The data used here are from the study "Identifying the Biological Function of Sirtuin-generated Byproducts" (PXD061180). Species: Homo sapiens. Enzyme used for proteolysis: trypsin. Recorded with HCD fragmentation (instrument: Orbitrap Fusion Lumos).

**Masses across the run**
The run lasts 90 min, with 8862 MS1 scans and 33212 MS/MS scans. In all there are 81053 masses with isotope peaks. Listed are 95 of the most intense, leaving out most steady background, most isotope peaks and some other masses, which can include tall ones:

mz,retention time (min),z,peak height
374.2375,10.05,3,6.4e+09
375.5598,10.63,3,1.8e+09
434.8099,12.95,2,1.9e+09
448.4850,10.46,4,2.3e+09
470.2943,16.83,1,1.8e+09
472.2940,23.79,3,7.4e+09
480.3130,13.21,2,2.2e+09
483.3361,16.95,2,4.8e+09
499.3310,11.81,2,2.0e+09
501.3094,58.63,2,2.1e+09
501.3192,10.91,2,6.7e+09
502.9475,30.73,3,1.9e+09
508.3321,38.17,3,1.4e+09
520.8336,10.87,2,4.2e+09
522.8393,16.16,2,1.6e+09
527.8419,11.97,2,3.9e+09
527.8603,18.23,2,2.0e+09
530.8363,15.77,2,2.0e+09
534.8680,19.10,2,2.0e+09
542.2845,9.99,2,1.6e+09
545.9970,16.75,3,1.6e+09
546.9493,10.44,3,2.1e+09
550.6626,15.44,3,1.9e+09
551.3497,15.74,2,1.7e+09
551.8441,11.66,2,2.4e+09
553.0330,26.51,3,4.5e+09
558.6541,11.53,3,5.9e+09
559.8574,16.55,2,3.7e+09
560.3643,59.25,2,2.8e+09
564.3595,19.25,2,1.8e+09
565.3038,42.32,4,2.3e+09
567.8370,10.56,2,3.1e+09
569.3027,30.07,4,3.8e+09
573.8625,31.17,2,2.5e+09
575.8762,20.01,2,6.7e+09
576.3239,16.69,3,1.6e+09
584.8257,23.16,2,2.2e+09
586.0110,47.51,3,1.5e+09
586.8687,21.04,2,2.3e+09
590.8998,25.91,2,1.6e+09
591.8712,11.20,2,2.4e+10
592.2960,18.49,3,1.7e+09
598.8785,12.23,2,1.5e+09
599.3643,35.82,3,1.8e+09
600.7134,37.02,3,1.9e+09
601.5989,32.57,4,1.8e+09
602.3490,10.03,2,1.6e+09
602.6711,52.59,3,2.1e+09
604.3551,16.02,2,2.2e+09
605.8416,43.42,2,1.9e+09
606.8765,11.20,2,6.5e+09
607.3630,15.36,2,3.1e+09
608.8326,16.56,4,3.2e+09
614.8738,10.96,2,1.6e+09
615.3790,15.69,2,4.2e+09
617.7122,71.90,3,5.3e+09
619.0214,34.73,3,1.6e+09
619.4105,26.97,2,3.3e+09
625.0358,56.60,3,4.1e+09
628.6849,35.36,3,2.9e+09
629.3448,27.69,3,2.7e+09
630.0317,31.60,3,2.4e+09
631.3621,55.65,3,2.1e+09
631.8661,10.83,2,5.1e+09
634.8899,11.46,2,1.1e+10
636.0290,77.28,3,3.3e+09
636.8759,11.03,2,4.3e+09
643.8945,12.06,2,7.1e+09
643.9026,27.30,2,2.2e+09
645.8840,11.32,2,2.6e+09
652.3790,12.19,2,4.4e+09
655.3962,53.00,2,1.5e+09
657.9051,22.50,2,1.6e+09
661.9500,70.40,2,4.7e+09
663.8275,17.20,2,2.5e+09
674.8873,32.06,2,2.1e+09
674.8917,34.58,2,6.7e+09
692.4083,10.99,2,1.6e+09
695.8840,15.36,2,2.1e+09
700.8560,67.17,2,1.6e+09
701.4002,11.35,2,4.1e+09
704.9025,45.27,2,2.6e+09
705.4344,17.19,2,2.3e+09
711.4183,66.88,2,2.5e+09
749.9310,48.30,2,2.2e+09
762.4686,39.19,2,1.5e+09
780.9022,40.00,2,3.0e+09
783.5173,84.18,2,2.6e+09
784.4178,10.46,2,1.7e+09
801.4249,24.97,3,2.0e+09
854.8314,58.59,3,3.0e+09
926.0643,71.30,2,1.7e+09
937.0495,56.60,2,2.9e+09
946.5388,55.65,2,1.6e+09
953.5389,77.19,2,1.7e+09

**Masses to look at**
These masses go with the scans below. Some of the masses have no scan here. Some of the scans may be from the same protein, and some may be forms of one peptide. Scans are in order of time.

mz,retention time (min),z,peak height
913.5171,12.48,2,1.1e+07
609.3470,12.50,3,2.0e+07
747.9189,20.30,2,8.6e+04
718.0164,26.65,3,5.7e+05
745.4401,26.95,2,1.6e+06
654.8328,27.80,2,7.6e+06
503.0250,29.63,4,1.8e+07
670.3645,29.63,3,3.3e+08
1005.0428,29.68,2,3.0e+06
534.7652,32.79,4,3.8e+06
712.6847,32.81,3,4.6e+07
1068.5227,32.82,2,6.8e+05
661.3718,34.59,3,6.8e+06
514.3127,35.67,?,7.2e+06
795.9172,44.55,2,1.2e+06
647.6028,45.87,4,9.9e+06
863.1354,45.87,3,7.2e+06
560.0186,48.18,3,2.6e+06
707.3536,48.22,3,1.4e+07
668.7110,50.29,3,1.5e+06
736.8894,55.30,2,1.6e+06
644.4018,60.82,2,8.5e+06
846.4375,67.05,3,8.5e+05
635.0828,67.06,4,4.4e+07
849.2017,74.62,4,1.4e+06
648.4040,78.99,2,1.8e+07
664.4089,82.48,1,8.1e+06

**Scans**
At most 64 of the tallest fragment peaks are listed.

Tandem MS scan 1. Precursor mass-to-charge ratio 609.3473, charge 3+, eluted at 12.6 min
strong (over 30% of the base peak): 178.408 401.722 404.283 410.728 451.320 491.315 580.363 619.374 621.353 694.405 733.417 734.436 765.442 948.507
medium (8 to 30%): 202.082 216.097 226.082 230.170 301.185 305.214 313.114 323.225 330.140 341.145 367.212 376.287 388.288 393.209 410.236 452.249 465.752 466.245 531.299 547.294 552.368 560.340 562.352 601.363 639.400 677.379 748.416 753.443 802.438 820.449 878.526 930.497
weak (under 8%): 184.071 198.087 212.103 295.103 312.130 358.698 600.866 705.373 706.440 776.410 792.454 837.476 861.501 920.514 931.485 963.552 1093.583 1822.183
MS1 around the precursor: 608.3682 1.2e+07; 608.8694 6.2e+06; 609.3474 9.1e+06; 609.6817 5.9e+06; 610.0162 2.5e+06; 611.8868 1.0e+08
Marked peaks: 451.320 (y1+ +K[TMTpro]); 580.363 (y2+ +E); 694.405 (y3+ +N); 765.442 (y4+ +A); 878.526 (y5+ +L); 404.283 (b1+ +[TMTpro]-V); 491.315 (b2+ +S); 619.374 (b3+ +Q); 733.417 (b4+ +N); 820.449 (b5+ +S); 948.507 (b6+ +Q); 562.352 (y2-H2O+); 677.379 (y3-NH3+); 748.416 (y4-NH3+); 861.501 (y5-NH3+); 601.363 (b3-H2O+); 802.438 (b5-H2O+); 930.497 (b6-H2O+); 931.485 (b6-NH3+); 376.287 (a1+); 792.454 (a5+); 920.514 (a6+); 184.071 (int NS-H2O); 198.087 (int SQ-H2O); 202.082 (int NS); 216.097 (int SQ); 312.130 (int SQN-H2O); 330.140 (int SQN); 305.214 (tag ion)
Putative IDs:
  [TMTpro]-VSQNSQLANEK[TMTpro] (prob. 99%)
From: Rho-associated protein kinase 1 (ROCK1, Q13464)

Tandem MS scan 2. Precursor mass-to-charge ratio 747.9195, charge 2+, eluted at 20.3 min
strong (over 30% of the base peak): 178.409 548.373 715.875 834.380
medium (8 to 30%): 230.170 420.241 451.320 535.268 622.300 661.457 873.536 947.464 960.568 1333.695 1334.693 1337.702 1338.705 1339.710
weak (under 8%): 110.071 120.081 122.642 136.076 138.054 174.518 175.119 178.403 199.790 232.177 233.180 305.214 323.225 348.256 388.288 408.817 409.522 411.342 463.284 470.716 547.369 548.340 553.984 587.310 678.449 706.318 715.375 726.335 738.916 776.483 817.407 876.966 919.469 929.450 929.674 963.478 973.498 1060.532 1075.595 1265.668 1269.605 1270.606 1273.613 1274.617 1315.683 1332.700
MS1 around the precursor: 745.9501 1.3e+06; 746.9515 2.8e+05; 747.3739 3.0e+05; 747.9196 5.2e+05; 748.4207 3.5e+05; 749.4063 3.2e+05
Marked peaks: 451.320 (y1+ +K[TMTpro]); 548.373 (y2+ +P); 661.457 (y3+ +L); 776.483 (y4+ +D); 873.536 (y5+ +P); 960.568 (y6+ +S); 1075.595 (y7+ +D); 420.241 (b1+ +[TMTpro]-D); 535.268 (b2+ +D); 622.300 (b3+ +S); 834.380 (b5+ +PD); 947.464 (b6+ +L); 929.450 (b6-H2O+); 919.469 (a6+); 738.916 (prec-H2O++); 305.214 (tag ion)
Putative IDs:
  [TMTpro]-DDSPDLPK[TMTpro] (prob. 99%)
From: Albumin (ALB, P02769, Bos taurus), a common contaminant

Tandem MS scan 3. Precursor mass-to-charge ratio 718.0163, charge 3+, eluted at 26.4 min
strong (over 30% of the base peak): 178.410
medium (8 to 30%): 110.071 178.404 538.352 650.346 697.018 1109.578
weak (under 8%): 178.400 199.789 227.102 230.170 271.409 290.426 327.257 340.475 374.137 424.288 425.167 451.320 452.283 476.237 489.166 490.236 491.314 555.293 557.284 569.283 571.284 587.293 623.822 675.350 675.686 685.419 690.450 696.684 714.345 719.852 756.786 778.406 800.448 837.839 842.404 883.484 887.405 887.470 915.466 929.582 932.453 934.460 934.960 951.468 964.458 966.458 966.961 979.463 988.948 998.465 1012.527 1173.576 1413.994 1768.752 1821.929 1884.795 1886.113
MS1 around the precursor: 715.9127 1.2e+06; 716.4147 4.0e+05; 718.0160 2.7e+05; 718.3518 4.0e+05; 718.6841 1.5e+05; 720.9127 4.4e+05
Marked peaks: 451.320 (y1+ +K[TMTpro]); 538.352 (y2+ +S); 685.419 (y3+ +F); 800.448 (y4+ +D); 1173.576 (y7+ +PEM[Oxidation]); 587.293 (y7++); 719.852 (y9++ +QH); 452.283 (b1+ +[TMTpro]-F); 714.345 (b3+ +M[Oxidation]D); 842.404 (b4+ +Q); 979.463 (b5+ +H); 490.236 (b5++); 883.484 (y5-CH4SO+); 1012.527 (y6-CH4SO+); 1109.578 (y7-CH4SO+); 555.293 (y7-CH4SO++); 650.346 (b3-CH4SO+); 778.406 (b4-CH4SO+); 915.466 (b5-CH4SO+); 424.288 (a1+); 951.468 (a5+); 696.684 (prec-CH4SO+++); 374.137 (int PEM[Oxidation]); 489.166 (int PEM[Oxidation]D); 110.071 (immonium H)
Putative IDs:
  [TMTpro]-FM[Oxidation]DQHPEM[Oxidation]DFSK[TMTpro] (prob. 99%)
From: Nuclear migration protein nudC (NUDC, Q9Y266)

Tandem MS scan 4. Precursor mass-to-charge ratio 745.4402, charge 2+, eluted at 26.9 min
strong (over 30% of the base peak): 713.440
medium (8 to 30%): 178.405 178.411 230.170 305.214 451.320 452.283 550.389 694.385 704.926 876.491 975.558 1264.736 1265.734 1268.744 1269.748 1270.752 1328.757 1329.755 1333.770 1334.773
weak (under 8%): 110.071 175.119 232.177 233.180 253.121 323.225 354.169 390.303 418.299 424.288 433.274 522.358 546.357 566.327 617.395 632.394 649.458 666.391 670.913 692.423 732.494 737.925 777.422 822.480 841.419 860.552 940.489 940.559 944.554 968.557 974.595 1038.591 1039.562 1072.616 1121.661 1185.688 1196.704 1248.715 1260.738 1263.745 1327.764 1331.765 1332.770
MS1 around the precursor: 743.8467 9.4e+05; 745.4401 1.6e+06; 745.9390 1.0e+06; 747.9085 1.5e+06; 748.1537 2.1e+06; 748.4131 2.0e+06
Marked peaks: 451.320 (y1+ +K[TMTpro]); 550.389 (y2+ +V); 649.458 (y3+ +V); 1038.591 (y6+ +NQM[Oxidation]); 452.283 (b1+ +[TMTpro]-F); 566.327 (b2+ +N); 694.385 (b3+ +Q); 841.419 (b4+ +M[Oxidation]); 940.489 (b5+ +V); 1039.562 (b6+ +V); 732.494 (y4-CH4SO+); 860.552 (y5-CH4SO+); 974.595 (y6-CH4SO+); 777.422 (b4-CH4SO+); 876.491 (b5-CH4SO+); 975.558 (b6-CH4SO+); 424.288 (a1+); 666.391 (a3+); 713.440 (prec-CH4SO++); 305.214 (tag ion)
Putative IDs:
  [TMTpro]-FNQM[Oxidation]VVK[TMTpro] (prob. 99%)
From: Rho-associated protein kinase 1 (ROCK1, Q13464)

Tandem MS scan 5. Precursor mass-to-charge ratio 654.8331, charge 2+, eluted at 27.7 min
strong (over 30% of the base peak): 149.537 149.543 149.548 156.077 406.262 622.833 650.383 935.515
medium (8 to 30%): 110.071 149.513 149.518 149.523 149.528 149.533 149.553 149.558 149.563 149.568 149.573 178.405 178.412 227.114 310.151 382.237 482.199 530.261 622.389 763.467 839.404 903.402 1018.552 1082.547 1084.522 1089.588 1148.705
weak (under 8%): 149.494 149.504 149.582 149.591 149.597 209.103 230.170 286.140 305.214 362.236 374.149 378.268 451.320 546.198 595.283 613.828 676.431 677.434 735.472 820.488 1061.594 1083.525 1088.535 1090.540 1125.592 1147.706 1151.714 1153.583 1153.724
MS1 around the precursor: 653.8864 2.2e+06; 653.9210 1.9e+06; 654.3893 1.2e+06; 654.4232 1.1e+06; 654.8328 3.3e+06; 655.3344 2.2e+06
Marked peaks: 156.077 (y1+ +H); 227.114 (y2+ +A); 374.149 (y3+ +M[Oxidation]); 546.198 (y5+ +GD); 903.402 (y8+ +PFL); 406.262 (b1+ +[TMTpro]-T); 650.383 (b3+ +PF); 763.467 (b4+ +L); 820.488 (b5+ +G); 935.515 (b6+ +D); 1082.547 (b7+ +M[Oxidation]); 1153.583 (b8+ +A); 209.103 (y2-H2O+); 310.151 (y3-CH4SO+); 482.199 (y5-CH4SO+); 595.283 (y6-CH4SO+); 839.404 (y8-CH4SO+); 1018.552 (b7-CH4SO+); 1089.588 (b8-CH4SO+); 378.268 (a1+); 622.389 (a3+); 735.472 (a4+); 1125.592 (a8+); 622.833 (prec-CH4SO++); 286.140 (int LGD); 530.261 (int PFLGD); 110.071 (immonium H); 305.214 (tag ion)
Putative IDs:
  [TMTpro]-TPFLGDM[Oxidation]AH (prob. 99%)
From: 5'-nucleotidase domain-containing protein 2 (NT5DC2, Q9H857)

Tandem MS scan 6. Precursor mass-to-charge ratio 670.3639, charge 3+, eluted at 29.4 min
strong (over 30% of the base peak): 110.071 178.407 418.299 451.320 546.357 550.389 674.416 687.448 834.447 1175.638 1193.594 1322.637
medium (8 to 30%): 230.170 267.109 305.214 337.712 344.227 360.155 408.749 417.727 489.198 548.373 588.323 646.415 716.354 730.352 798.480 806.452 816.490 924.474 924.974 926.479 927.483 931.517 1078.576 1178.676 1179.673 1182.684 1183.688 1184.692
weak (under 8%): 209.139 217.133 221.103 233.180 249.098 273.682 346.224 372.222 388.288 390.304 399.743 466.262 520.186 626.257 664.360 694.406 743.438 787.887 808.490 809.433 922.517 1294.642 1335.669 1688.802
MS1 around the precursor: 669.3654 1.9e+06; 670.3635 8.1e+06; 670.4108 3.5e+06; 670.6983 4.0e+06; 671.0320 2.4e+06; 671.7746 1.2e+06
Marked peaks: 451.320 (y1+ +K[TMTpro]); 550.389 (y2+ +V); 687.448 (y3+ +H); 344.227 (y3++); 816.490 (y4+ +E); 408.749 (y4++); 466.262 (y5++ +D); 1175.638 (y7+ +PF); 588.323 (y7++); 1335.669 (y8+ +C[Carbamidomethyl]); 418.299 (b1+ +[TMTpro]-L); 546.357 (b2+ +Q); 674.416 (b3+ +Q); 834.447 (b4+ +C[Carbamidomethyl]); 1078.576 (b6+ +PF); 1193.594 (b7+ +D); 1322.637 (b8+ +E); 730.352 (b9++ +H); 798.480 (y4-H2O+); 399.743 (y4-H2O++); 787.887 (y10-NH3++); 390.304 (a1+); 646.415 (a3+); 806.452 (a4+); 1294.642 (a8+); 664.360 (prec-H2O+++); 249.098 (int EH-H2O); 267.109 (int EH); 360.155 (int PFD); 489.198 (int PFDE); 520.186 (int C[Carbamidomethyl]PFD); 626.257 (int PFDEH); 110.071 (immonium H); 305.214 (tag ion)
Putative IDs:
  [TMTpro]-LQQC[Carbamidomethyl]PFDEHVK[TMTpro] (prob. 99%)
From: Albumin (ALB, P02769, Bos taurus), a common contaminant

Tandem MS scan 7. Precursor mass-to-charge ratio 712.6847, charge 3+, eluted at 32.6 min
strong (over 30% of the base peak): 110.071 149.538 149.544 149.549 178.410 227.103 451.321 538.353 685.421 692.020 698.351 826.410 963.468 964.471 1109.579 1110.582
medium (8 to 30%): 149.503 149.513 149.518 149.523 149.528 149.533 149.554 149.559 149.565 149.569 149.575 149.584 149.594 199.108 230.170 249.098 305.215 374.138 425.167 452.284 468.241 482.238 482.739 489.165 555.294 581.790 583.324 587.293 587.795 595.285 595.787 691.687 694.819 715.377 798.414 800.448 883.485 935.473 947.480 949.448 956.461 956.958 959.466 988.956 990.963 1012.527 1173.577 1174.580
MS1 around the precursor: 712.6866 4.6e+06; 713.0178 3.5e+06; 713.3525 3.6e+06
Relative to scan 3, the neutral mass is about 15.99 Da lighter. The peaks in common include that scan's b1+, y1+, y2+, y3+, y4+, y7+ and y7++. Shifted by that mass, divided by the ion's charge: scan 3's b3+ to 698.351, b4+ to 826.410, b5+ to 963.468, b5++ to 482.238.
Marked peaks: 451.321 (y1+ +K[TMTpro]); 538.353 (y2+ +S); 685.421 (y3+ +F); 800.448 (y4+ +D); 947.480 (y5+ +M[Oxidation]); 1173.577 (y7+ +PE); 587.293 (y7++); 452.284 (b1+ +[TMTpro]-F); 583.324 (b2+ +M); 698.351 (b3+ +D); 826.410 (b4+ +Q); 963.468 (b5+ +H); 482.238 (b5++); 595.285 (b7++ +PE); 883.485 (y5-CH4SO+); 1012.527 (y6-CH4SO+); 1109.579 (y7-CH4SO+); 555.294 (y7-CH4SO++); 798.414 (a4+); 935.473 (a5+); 374.138 (int PEM[Oxidation]); 489.165 (int PEM[Oxidation]D); 110.071 (immonium H); 305.215 (tag ion); 482.739 (b5++ isotope); 964.471 (b5+ isotope); 1110.582 (y7-CH4SO+ isotope); 1174.580 (y7+ isotope)
Putative IDs:
  [TMTpro]-FMDQHPEM[Oxidation]DFSK[TMTpro] (prob. 99%)
From: Nuclear migration protein nudC (NUDC, Q9Y266)

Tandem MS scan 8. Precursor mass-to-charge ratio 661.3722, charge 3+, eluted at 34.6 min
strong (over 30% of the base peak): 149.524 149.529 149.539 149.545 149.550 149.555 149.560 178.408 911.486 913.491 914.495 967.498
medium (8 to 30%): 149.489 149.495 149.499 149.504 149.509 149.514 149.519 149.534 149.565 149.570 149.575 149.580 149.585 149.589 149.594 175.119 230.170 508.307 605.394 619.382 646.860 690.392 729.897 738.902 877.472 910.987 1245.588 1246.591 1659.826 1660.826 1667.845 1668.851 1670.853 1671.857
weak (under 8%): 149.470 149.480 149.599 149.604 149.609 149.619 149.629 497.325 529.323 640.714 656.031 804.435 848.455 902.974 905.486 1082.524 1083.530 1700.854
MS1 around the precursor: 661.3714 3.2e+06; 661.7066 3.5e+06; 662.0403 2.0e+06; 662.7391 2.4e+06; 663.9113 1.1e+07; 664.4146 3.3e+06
Marked peaks: 175.119 (y1+ +R); 690.392 (y6+); 804.435 (y7+ +N); 967.498 (y8+ +Y); 1082.524 (y9+ +D); 1245.588 (y10+ +Y); 508.307 (b3++ +[TMTpro]-K[TMTpro]YD); 646.860 (b5++ +YN); 738.902 (b7++ +PS); 729.897 (b7-H2O++); 1083.530 (y9+ isotope); 1246.591 (y10+ isotope)
Putative IDs:
  [TMTpro]-K[TMTpro]YDYNPSFAIR (prob. 90%)
From: 5'-nucleotidase domain-containing protein 2 (NT5DC2, Q9H857)

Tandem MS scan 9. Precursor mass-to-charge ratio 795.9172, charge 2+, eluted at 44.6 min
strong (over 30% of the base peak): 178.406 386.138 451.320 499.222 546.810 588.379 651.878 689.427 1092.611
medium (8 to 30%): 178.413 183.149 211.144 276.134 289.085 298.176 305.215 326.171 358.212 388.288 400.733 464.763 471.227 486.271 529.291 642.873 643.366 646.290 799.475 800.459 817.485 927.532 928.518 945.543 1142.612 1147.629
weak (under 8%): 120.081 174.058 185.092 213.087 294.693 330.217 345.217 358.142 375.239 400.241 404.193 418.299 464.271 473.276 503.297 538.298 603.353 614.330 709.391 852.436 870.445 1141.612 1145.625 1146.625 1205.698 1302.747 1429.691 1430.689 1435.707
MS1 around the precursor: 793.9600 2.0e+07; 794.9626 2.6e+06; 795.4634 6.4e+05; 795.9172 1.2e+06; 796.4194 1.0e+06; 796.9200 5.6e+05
Marked peaks: 451.320 (y1+ +K[TMTpro]); 588.379 (y2+ +H); 689.427 (y3+ +T); 817.485 (y4+ +Q); 945.543 (y5+ +Q); 473.276 (y5++); 1092.611 (y6+ +F); 546.810 (y6++); 1205.698 (y7+ +L); 603.353 (y7++); 1302.747 (y8+ +P); 651.878 (y8++); 709.391 (y9++ +D); 174.058 (b1+ +[Acetyl]-M); 289.085 (b2+ +D); 386.138 (b3+ +P); 499.222 (b4+ +L); 646.290 (b5+ +F); 799.475 (y4-H2O+); 800.459 (y4-NH3+); 927.532 (y5-H2O+); 928.518 (y5-NH3+); 464.271 (y5-H2O++); 464.763 (y5-NH3++); 538.298 (y6-NH3++); 642.873 (y8-H2O++); 643.366 (y8-NH3++); 358.142 (a3+); 471.227 (a4+); 183.149 (int PL-CO); 185.092 (int DP-CO); 211.144 (int PL); 213.087 (int DP); 276.134 (int FQ); 326.171 (int DPL); 358.212 (int PLF); 404.193 (int FQQ); 486.271 (int PLFQ); 614.330 (int PLFQQ); 120.081 (immonium F); 305.215 (tag ion)
Putative IDs:
  [Acetyl]-MDPLFQQTHK[TMTpro] (prob. 99%)
From: Golgi SNAP receptor complex member 2 (GOSR2, O14653)

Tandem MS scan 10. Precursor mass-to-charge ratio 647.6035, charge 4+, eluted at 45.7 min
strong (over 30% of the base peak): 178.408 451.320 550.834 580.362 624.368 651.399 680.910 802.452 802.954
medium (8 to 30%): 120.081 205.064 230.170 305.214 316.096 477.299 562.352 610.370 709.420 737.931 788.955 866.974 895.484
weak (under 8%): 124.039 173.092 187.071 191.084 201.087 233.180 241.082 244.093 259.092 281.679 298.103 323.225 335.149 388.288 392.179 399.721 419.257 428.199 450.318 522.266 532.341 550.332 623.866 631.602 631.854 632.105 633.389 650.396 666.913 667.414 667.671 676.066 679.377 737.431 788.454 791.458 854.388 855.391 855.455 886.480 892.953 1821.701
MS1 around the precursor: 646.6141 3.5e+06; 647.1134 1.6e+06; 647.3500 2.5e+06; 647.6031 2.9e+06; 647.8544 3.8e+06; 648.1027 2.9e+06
Marked peaks: 451.320 (y1+ +K[TMTpro]); 580.362 (y2+ +E); 651.399 (y3+ +A); 399.721 (y4++ +M[Oxidation]); 855.455 (y5+ +G); 477.299 (b3++ +[TMTpro]-K[TMTpro]TD); 550.834 (b4++ +F); 624.368 (b5++ +F); 680.910 (b6++ +I); 709.420 (b7++ +G); 737.931 (b8++ +G); 802.452 (b9++ +E); 866.974 (b10++ +E); 895.484 (b11++ +G); 562.352 (y2-H2O+); 281.679 (y2-H2O++); 633.389 (y3-H2O+); 791.458 (y5-CH4SO+); 886.480 (b11-H2O++); 631.602 (prec-CH4SO++++); 173.092 (int AE-CO); 187.071 (int GE); 201.087 (int AE); 205.064 (int GM[Oxidation]); 241.082 (int EE-H2O); 244.093 (int GGE); 259.092 (int EE); 120.081 (immonium F); 305.214 (tag ion); 631.854 (prec-CH4SO++++ isotope); 632.105 (prec-CH4SO++++ 2nd isotope); 802.954 (b9++ isotope)
Putative IDs:
  [TMTpro]-K[TMTpro]TDFFIGGEEGM[Oxidation]AEK[TMTpro] (prob. 99%)
From: Nuclear migration protein nudC (NUDC, Q9Y266)

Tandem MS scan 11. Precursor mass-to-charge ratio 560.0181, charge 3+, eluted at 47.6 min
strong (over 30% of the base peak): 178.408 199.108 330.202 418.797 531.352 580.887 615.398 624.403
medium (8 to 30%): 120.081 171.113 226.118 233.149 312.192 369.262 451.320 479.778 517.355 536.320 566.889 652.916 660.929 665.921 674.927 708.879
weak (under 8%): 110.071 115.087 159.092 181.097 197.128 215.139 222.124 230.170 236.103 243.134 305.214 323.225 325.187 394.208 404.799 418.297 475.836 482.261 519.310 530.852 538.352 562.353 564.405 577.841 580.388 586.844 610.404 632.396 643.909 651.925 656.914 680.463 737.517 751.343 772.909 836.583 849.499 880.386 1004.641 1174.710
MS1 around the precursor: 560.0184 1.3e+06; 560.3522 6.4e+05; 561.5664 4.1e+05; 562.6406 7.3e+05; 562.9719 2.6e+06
Marked peaks: 233.149 (y2+ +TL); 330.202 (y3+ +P); 737.517 (b1+ +[TMTpro]-K[TMTpro]); 369.262 (b1++); 836.583 (b2+ +V); 418.797 (b2++); 531.352 (b4++ +PQ); 580.887 (b5++ +V); 624.403 (b6++ +S); 674.927 (b7++ +T); 215.139 (y2-H2O+); 312.192 (y3-H2O+); 615.398 (b6-H2O++); 665.921 (b7-H2O++); 171.113 (int TP-CO); 181.097 (int TP-H2O); 197.128 (int VP); 199.108 (int TP); 226.118 (int PQ); 325.187 (int VPQ); 305.214 (tag ion)
Putative IDs:
  [TMTpro]-K[TMTpro]VPQVSTPTL (prob. 99%)
From: Albumin (ALB, P02769, Bos taurus), a common contaminant

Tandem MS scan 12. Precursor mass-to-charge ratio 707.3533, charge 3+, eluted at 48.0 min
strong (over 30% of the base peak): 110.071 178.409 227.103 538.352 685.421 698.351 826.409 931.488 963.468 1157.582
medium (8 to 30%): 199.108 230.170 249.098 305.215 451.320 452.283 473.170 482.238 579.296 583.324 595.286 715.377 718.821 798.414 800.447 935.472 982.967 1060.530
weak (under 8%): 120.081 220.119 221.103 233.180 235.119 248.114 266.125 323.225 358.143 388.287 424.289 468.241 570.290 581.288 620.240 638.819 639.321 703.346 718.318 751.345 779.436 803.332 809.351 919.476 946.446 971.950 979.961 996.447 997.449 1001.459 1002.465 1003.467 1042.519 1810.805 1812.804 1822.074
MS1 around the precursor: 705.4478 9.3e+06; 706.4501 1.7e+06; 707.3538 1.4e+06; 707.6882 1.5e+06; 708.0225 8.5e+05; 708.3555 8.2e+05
Relative to scan 7, this peptide measures about 15.99 Da lighter. Recurring here: scan 7's b4+, b5+, b5++, b7++, y1+, y2+, y3+ and y4+. Shifted by that mass, divided by the ion's charge: scan 7's y5+ to 931.488, y7+ to 1157.582, y7++ to 579.296.
Marked peaks: 451.320 (y1+ +K[TMTpro]); 538.352 (y2+ +S); 685.421 (y3+ +F); 800.447 (y4+ +D); 931.488 (y5+ +M); 1157.582 (y7+ +PE); 579.296 (y7++); 452.283 (b1+ +[TMTpro]-F); 583.324 (b2+ +M); 698.351 (b3+ +D); 826.409 (b4+ +Q); 963.468 (b5+ +H); 482.238 (b5++); 1060.530 (b6+ +P); 595.286 (b7++ +E); 718.318 (b9++ +MD); 570.290 (y7-H2O++); 638.819 (y8-H2O++); 703.346 (y9-NH3++); 946.446 (b5-NH3+); 1042.519 (b6-H2O+); 424.289 (a1+); 798.414 (a4+); 935.472 (a5+); 199.108 (int PE-CO); 227.103 (int PE); 235.119 (int HP); 266.125 (int QH); 358.143 (int PEM); 473.170 (int PEMD); 620.240 (int PEMDF); 110.071 (immonium H); 120.081 (immonium F); 305.215 (tag ion); 639.321 (y8-H2O++ isotope); 718.821 (b9++ isotope)
Putative IDs:
  [TMTpro]-FMDQHPEMDFSK[TMTpro] (prob. 99%)
From: Nuclear migration protein nudC (NUDC, Q9Y266)

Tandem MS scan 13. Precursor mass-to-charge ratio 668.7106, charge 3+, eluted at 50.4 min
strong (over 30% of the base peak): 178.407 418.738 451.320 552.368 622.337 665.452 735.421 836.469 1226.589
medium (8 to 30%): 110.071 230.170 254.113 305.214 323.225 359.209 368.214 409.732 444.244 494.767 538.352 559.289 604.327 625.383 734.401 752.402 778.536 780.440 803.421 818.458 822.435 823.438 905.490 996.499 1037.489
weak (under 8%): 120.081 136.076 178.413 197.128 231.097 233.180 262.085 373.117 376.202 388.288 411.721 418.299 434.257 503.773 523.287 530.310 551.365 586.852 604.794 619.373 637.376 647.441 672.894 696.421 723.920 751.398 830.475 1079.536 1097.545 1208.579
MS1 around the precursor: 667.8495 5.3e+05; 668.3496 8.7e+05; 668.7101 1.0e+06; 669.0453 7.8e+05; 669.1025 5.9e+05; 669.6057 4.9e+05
Marked peaks: 451.320 (y1+ +K[TMTpro]); 552.368 (y2+ +T); 665.452 (y3+ +L); 778.536 (y4+ +I); 434.257 (b1+ +[TMTpro]-E); 622.337 (b3+ +ST); 735.421 (b4+ +L); 836.469 (b5+ +T); 996.499 (b6+ +C[Carbamidomethyl]); 1097.545 (b7+ +T); 1226.589 (b8+ +E); 647.441 (y3-H2O+); 604.327 (b3-H2O+); 818.458 (b5-H2O+); 1079.536 (b7-H2O+); 1208.579 (b8-H2O+); 231.097 (int TE); 262.085 (int TC[Carbamidomethyl]); 305.214 (tag ion)
Putative IDs:
  [TMTpro]-ESTLTC[Carbamidomethyl]TEILTK[TMTpro] (prob. 99%)
From: Sushi domain-containing protein 1 (SUSD1, Q6UWL2)

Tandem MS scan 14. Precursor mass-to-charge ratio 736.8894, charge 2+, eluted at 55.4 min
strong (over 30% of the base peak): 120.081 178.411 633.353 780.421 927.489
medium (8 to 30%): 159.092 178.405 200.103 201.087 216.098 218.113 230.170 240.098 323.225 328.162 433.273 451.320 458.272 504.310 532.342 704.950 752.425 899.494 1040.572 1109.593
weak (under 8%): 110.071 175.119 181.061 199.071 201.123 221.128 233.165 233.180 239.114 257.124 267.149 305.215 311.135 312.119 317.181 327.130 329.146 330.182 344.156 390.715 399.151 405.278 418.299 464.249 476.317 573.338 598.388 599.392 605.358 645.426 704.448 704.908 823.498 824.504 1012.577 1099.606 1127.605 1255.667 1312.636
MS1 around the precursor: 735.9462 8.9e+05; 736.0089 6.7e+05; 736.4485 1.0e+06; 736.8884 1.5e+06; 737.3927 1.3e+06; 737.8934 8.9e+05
Marked peaks: 218.113 (y2+ +QA); 433.273 (b1+ +[TMTpro]-Q); 504.310 (b2+ +A); 633.353 (b3+ +E); 780.421 (b4+ +F); 927.489 (b5+ +F); 1040.572 (b6+ +L); 1127.605 (b7+ +S); 1255.667 (b8+ +Q); 200.103 (y2-H2O+); 201.087 (y2-NH3+); 328.162 (y3-H2O+); 329.146 (y3-NH3+); 1109.593 (b7-H2O+); 405.278 (a1+); 476.317 (a2+); 605.358 (a3+); 752.425 (a4+); 899.494 (a5+); 1012.577 (a6+); 1099.606 (a7+); 201.123 (int LS); 216.098 (int SQ); 257.124 (int QQ); 344.156 (int SQQ); 120.081 (immonium F); 305.215 (tag ion)
Putative IDs:
  [TMTpro]-QAEFFLSQQA (prob. 99%)
From: Anaphase-promoting complex subunit 5 (ANAPC5, Q9UJX4)

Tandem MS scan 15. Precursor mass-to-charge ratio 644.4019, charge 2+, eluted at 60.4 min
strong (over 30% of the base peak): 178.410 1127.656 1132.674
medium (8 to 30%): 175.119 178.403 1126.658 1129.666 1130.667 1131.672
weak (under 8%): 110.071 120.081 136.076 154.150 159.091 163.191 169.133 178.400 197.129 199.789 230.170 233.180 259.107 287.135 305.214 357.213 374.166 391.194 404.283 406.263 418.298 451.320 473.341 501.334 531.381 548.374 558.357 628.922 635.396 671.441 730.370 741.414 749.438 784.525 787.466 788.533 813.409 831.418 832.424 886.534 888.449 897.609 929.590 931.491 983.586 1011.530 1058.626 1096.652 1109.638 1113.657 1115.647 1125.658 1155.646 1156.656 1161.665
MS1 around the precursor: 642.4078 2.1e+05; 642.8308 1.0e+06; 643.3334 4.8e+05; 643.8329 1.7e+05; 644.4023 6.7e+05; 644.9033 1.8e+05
Marked peaks: 175.119 (y1+ +R); 391.194 (y3+ +SE); 787.466 (y7+); 886.534 (y8+ +V); 501.334 (b2+ +[TMTpro]-PV); 558.357 (b3+ +G); 671.441 (b4+ +L); 784.525 (b5+ +L); 897.609 (b6+ +L); 287.135 (y2-NH3+); 374.166 (y3-NH3+); 357.213 (y6-NH3++); 473.341 (a2+); 635.396 (prec-H2O++); 305.214 (tag ion)
Putative IDs:
  [TMTpro]-PVGLLLSER (prob. 90%)
From: Isoform 2 of BRCA2 and CDKN1A-interacting protein (BCCIP, Q9P287-2) (or a close relative)

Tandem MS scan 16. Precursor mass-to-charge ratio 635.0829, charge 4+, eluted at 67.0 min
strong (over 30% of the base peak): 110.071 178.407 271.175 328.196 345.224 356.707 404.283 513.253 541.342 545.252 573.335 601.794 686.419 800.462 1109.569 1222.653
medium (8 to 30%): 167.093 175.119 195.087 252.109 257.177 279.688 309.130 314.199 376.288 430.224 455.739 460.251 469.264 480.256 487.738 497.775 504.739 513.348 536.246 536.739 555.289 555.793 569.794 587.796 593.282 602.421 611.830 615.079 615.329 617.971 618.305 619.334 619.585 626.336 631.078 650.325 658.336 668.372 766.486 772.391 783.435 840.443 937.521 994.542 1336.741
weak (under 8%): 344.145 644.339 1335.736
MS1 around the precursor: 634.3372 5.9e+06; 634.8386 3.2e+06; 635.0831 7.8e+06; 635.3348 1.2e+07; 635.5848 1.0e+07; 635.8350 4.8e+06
Marked peaks: 175.119 (y1+ +R); 345.224 (y3+ +GL); 460.251 (y4+ +D); 573.335 (y5+ +L); 686.419 (y6+ +I); 800.462 (y7+ +N); 937.521 (y8+ +H); 469.264 (y8++); 994.542 (y9+ +G); 497.775 (y9++); 1109.569 (y10+ +D); 555.289 (y10++); 1222.653 (y11+ +L); 611.830 (y11++); 1335.736 (y12+ +I); 668.372 (y12++); 404.283 (b1+ +[TMTpro]-V); 541.342 (b2+ +H); 271.175 (b2++); 328.196 (b3++ +N); 356.707 (b4++ +G); 430.224 (b5++ +M[Oxidation]); 487.738 (b6++ +D); 545.252 (b7++ +D); 601.794 (b8++ +L); 658.336 (b9++ +I); 772.391 (b11++ +LD); 617.971 (b14+++ +GHN); 783.435 (y7-NH3+); 536.246 (b7-H2O++); 536.739 (b7-NH3++); 593.282 (b8-NH3++); 376.288 (a1+); 513.348 (a2+); 167.093 (int GH-CO); 195.087 (int GH); 252.109 (int HN); 309.130 (int HNG); 344.145 (int DDL); 110.071 (immonium H); 618.305 (b14+++ isotope); 1336.741 (y12+ isotope)
Putative IDs:
  [TMTpro]-VHNGM[Oxidation]DDLILDGHNILDGLR (prob. 99%)
From: Golgi SNAP receptor complex member 2 (GOSR2, O14653)

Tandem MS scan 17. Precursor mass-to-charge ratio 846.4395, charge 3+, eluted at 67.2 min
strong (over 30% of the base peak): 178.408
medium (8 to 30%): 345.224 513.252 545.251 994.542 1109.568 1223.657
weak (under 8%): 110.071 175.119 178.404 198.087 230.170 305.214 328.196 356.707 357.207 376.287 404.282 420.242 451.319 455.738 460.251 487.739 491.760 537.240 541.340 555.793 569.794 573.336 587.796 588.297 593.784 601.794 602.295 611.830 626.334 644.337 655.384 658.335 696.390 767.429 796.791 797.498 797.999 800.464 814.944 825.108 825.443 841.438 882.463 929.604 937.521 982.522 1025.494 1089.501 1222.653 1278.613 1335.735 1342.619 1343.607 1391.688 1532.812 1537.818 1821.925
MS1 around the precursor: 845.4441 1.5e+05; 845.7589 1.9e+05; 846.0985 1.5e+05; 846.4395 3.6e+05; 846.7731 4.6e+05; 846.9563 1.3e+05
Same neutral mass as scan 16, at another charge and at about the same time. The peaks in common include that scan's y5+, y7+, y8+, y9+, y10+, y11+, y11++ and y12+.
Marked peaks: 175.119 (y1+ +R); 345.224 (y3+ +GL); 460.251 (y4+ +D); 573.336 (y5+ +L); 800.464 (y7+ +NI); 937.521 (y8+ +H); 994.542 (y9+ +G); 1109.568 (y10+ +D); 1222.653 (y11+ +L); 611.830 (y11++); 1335.735 (y12+ +I); 404.282 (b1+ +[TMTpro]-V); 541.340 (b2+ +H); 655.384 (b3+ +N); 328.196 (b3++); 356.707 (b4++ +G); 487.739 (b6++ +M[Oxidation]D); 1089.501 (b7+ +D); 545.251 (b7++); 601.794 (b8++ +L); 658.335 (b9++ +I); 841.438 (b5-H2O+); 1025.494 (b7-CH4SO+); 376.287 (a1+); 825.108 (prec-CH4SO+++); 110.071 (immonium H); 305.214 (tag ion); 602.295 (b8++ isotope); 1223.657 (y11+ isotope)
Putative IDs:
  [TMTpro]-VHNGM[Oxidation]DDLILDGHNILDGLR (prob. 99%)
From: Golgi SNAP receptor complex member 2 (GOSR2, O14653)

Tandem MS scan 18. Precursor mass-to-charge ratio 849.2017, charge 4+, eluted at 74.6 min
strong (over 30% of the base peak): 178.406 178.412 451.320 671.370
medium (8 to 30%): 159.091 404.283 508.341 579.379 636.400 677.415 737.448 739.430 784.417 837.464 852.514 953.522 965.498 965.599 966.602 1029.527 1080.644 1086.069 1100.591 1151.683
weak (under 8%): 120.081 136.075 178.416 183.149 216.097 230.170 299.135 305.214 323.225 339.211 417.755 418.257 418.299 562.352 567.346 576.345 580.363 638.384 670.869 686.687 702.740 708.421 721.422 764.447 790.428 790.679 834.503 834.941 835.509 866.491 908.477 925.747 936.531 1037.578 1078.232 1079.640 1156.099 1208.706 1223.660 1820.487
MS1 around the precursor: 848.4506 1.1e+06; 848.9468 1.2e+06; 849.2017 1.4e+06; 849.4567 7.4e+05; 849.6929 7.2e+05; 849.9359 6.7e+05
Marked peaks: 451.320 (y1+ +K[TMTpro]); 579.379 (y2+ +Q); 708.421 (y3+ +E); 837.464 (y4+ +E); 936.531 (y5+ +V); 1037.578 (y6+ +T); 1223.660 (y7+ +W); 418.299 (b1+ +[TMTpro]-L); 671.370 (b6++); 784.417 (b8++ +PE); 834.941 (b9++ +T); 908.477 (b10++ +F); 965.498 (b11++ +N); 1029.527 (b12++ +Q); 1086.069 (b13++ +L); 562.352 (y2-NH3+); 120.081 (immonium F); 159.091 (immonium W); 305.214 (tag ion)
Putative IDs:
  [TMTpro]-LC[Carbamidomethyl]DDTK[TMTpro]PETFNQLWTVEEQK[TMTpro] (prob. 99%)
From: ZZ-type zinc finger-containing protein 3 (ZZZ3, Q8IYH5)

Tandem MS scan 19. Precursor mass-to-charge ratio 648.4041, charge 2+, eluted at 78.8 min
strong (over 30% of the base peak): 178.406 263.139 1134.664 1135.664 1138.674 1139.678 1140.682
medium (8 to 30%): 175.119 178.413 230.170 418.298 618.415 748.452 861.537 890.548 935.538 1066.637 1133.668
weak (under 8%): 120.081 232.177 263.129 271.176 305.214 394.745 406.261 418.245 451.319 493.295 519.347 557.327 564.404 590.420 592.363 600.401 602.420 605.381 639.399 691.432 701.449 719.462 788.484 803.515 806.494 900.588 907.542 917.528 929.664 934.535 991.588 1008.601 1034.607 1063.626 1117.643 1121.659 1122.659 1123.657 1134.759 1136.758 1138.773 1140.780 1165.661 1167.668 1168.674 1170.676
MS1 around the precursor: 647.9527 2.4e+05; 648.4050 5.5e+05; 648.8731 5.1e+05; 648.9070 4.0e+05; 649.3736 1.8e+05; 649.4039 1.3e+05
Marked peaks: 175.119 (y1+ +R); 605.381 (y5+); 803.515 (y7+ +VV); 890.548 (y8+ +S); 406.261 (b1+ +[TMTpro]-T); 493.295 (b2+ +S); 592.363 (b3+ +V); 691.432 (b4+ +V); 748.452 (b5+ +G); 861.537 (b6+ +L); 1008.601 (b7+ +F); 271.176 (y2-NH3+); 418.245 (y3-NH3+); 639.399 (prec-H2O++); 120.081 (immonium F); 305.214 (tag ion)
Putative IDs:
  [TMTpro]-TSVVGLFLR (prob. 90%)
From: Anaphase-promoting complex subunit 5 (ANAPC5, Q9UJX4)

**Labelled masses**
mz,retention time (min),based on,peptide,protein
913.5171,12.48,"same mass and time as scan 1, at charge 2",[TMTpro]-VSQNSQLANEK[TMTpro],ROCK1
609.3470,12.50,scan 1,[TMTpro]-VSQNSQLANEK[TMTpro],ROCK1
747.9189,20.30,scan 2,[TMTpro]-DDSPDLPK[TMTpro],"ALB of Bos taurus, a contaminant"
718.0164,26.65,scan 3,[TMTpro]-FM[Oxidation]DQHPEM[Oxidation]DFSK[TMTpro],NUDC
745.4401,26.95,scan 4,[TMTpro]-FNQM[Oxidation]VVK[TMTpro],ROCK1
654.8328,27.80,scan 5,[TMTpro]-TPFLGDM[Oxidation]AH,NT5DC2
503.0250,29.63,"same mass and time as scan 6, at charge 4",[TMTpro]-LQQC[Carbamidomethyl]PFDEHVK[TMTpro],"ALB of Bos taurus, a contaminant"
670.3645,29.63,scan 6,[TMTpro]-LQQC[Carbamidomethyl]PFDEHVK[TMTpro],"ALB of Bos taurus, a contaminant"
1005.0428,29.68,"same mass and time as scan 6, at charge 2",[TMTpro]-LQQC[Carbamidomethyl]PFDEHVK[TMTpro],"ALB of Bos taurus, a contaminant"
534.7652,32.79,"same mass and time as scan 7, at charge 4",[TMTpro]-FMDQHPEM[Oxidation]DFSK[TMTpro],NUDC
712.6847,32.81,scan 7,[TMTpro]-FMDQHPEM[Oxidation]DFSK[TMTpro],NUDC
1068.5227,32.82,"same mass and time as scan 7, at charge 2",[TMTpro]-FMDQHPEM[Oxidation]DFSK[TMTpro],NUDC
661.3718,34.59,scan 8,[TMTpro]-K[TMTpro]YDYNPSFAIR,NT5DC2
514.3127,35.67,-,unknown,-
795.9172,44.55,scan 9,[Acetyl]-MDPLFQQTHK[TMTpro],GOSR2
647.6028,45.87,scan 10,[TMTpro]-K[TMTpro]TDFFIGGEEGM[Oxidation]AEK[TMTpro],NUDC
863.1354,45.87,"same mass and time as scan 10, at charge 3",[TMTpro]-K[TMTpro]TDFFIGGEEGM[Oxidation]AEK[TMTpro],NUDC
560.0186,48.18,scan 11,[TMTpro]-K[TMTpro]VPQVSTPTL,"ALB of Bos taurus, a contaminant"
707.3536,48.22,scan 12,[TMTpro]-FMDQHPEMDFSK[TMTpro],NUDC
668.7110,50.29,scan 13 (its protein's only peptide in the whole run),[TMTpro]-ESTLTC[Carbamidomethyl]TEILTK[TMTpro],SUSD1 (rests on one peptide)
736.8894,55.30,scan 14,[TMTpro]-QAEFFLSQQA,ANAPC5
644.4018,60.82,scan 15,[TMTpro]-PVGLLLSER,BCCIP (or a close relative)
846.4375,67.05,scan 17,[TMTpro]-VHNGM[Oxidation]DDLILDGHNILDGLR,GOSR2
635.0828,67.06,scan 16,[TMTpro]-VHNGM[Oxidation]DDLILDGHNILDGLR,GOSR2
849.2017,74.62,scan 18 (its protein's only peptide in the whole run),[TMTpro]-LC[Carbamidomethyl]DDTK[TMTpro]PETFNQLWTVEEQK[TMTpro],ZZZ3 (rests on one peptide)
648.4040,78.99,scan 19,[TMTpro]-TSVVGLFLR,ANAPC5
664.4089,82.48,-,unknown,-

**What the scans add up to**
- Scans 1 and 4: 2 peptides of Rho-associated protein kinase 1 (ROCK1, Q13464). These scans cover residues 529-539 and 1048-1054 of its 1354 residues.
- Scans 2, 6 and 11: 3 peptides of Albumin (ALB, P02769, Bos taurus), a common contaminant. These scans cover residues 55-65, 131-138 and 437-446 of its 607 residues.
- Scans 3, 7, 10 and 12: 2 peptides of Nuclear migration protein nudC (NUDC, Q9Y266). These scans cover residues 39-53 and 316-327 of its 331 residues.
- Scans 5 and 8: 2 peptides of 5'-nucleotidase domain-containing protein 2 (NT5DC2, Q9H857). These scans cover residues 109-119 and 510-518 of its 520 residues.
- Scans 9, 16 and 17: 2 peptides of Golgi SNAP receptor complex member 2 (GOSR2, O14653). These scans cover residues 1-10 and 133-152 of its 212 residues.
- Scans 14 and 19: 2 peptides of Anaphase-promoting complex subunit 5 (ANAPC5, Q9UJX4). These scans cover residues 129-137 and 211-220 of its 755 residues.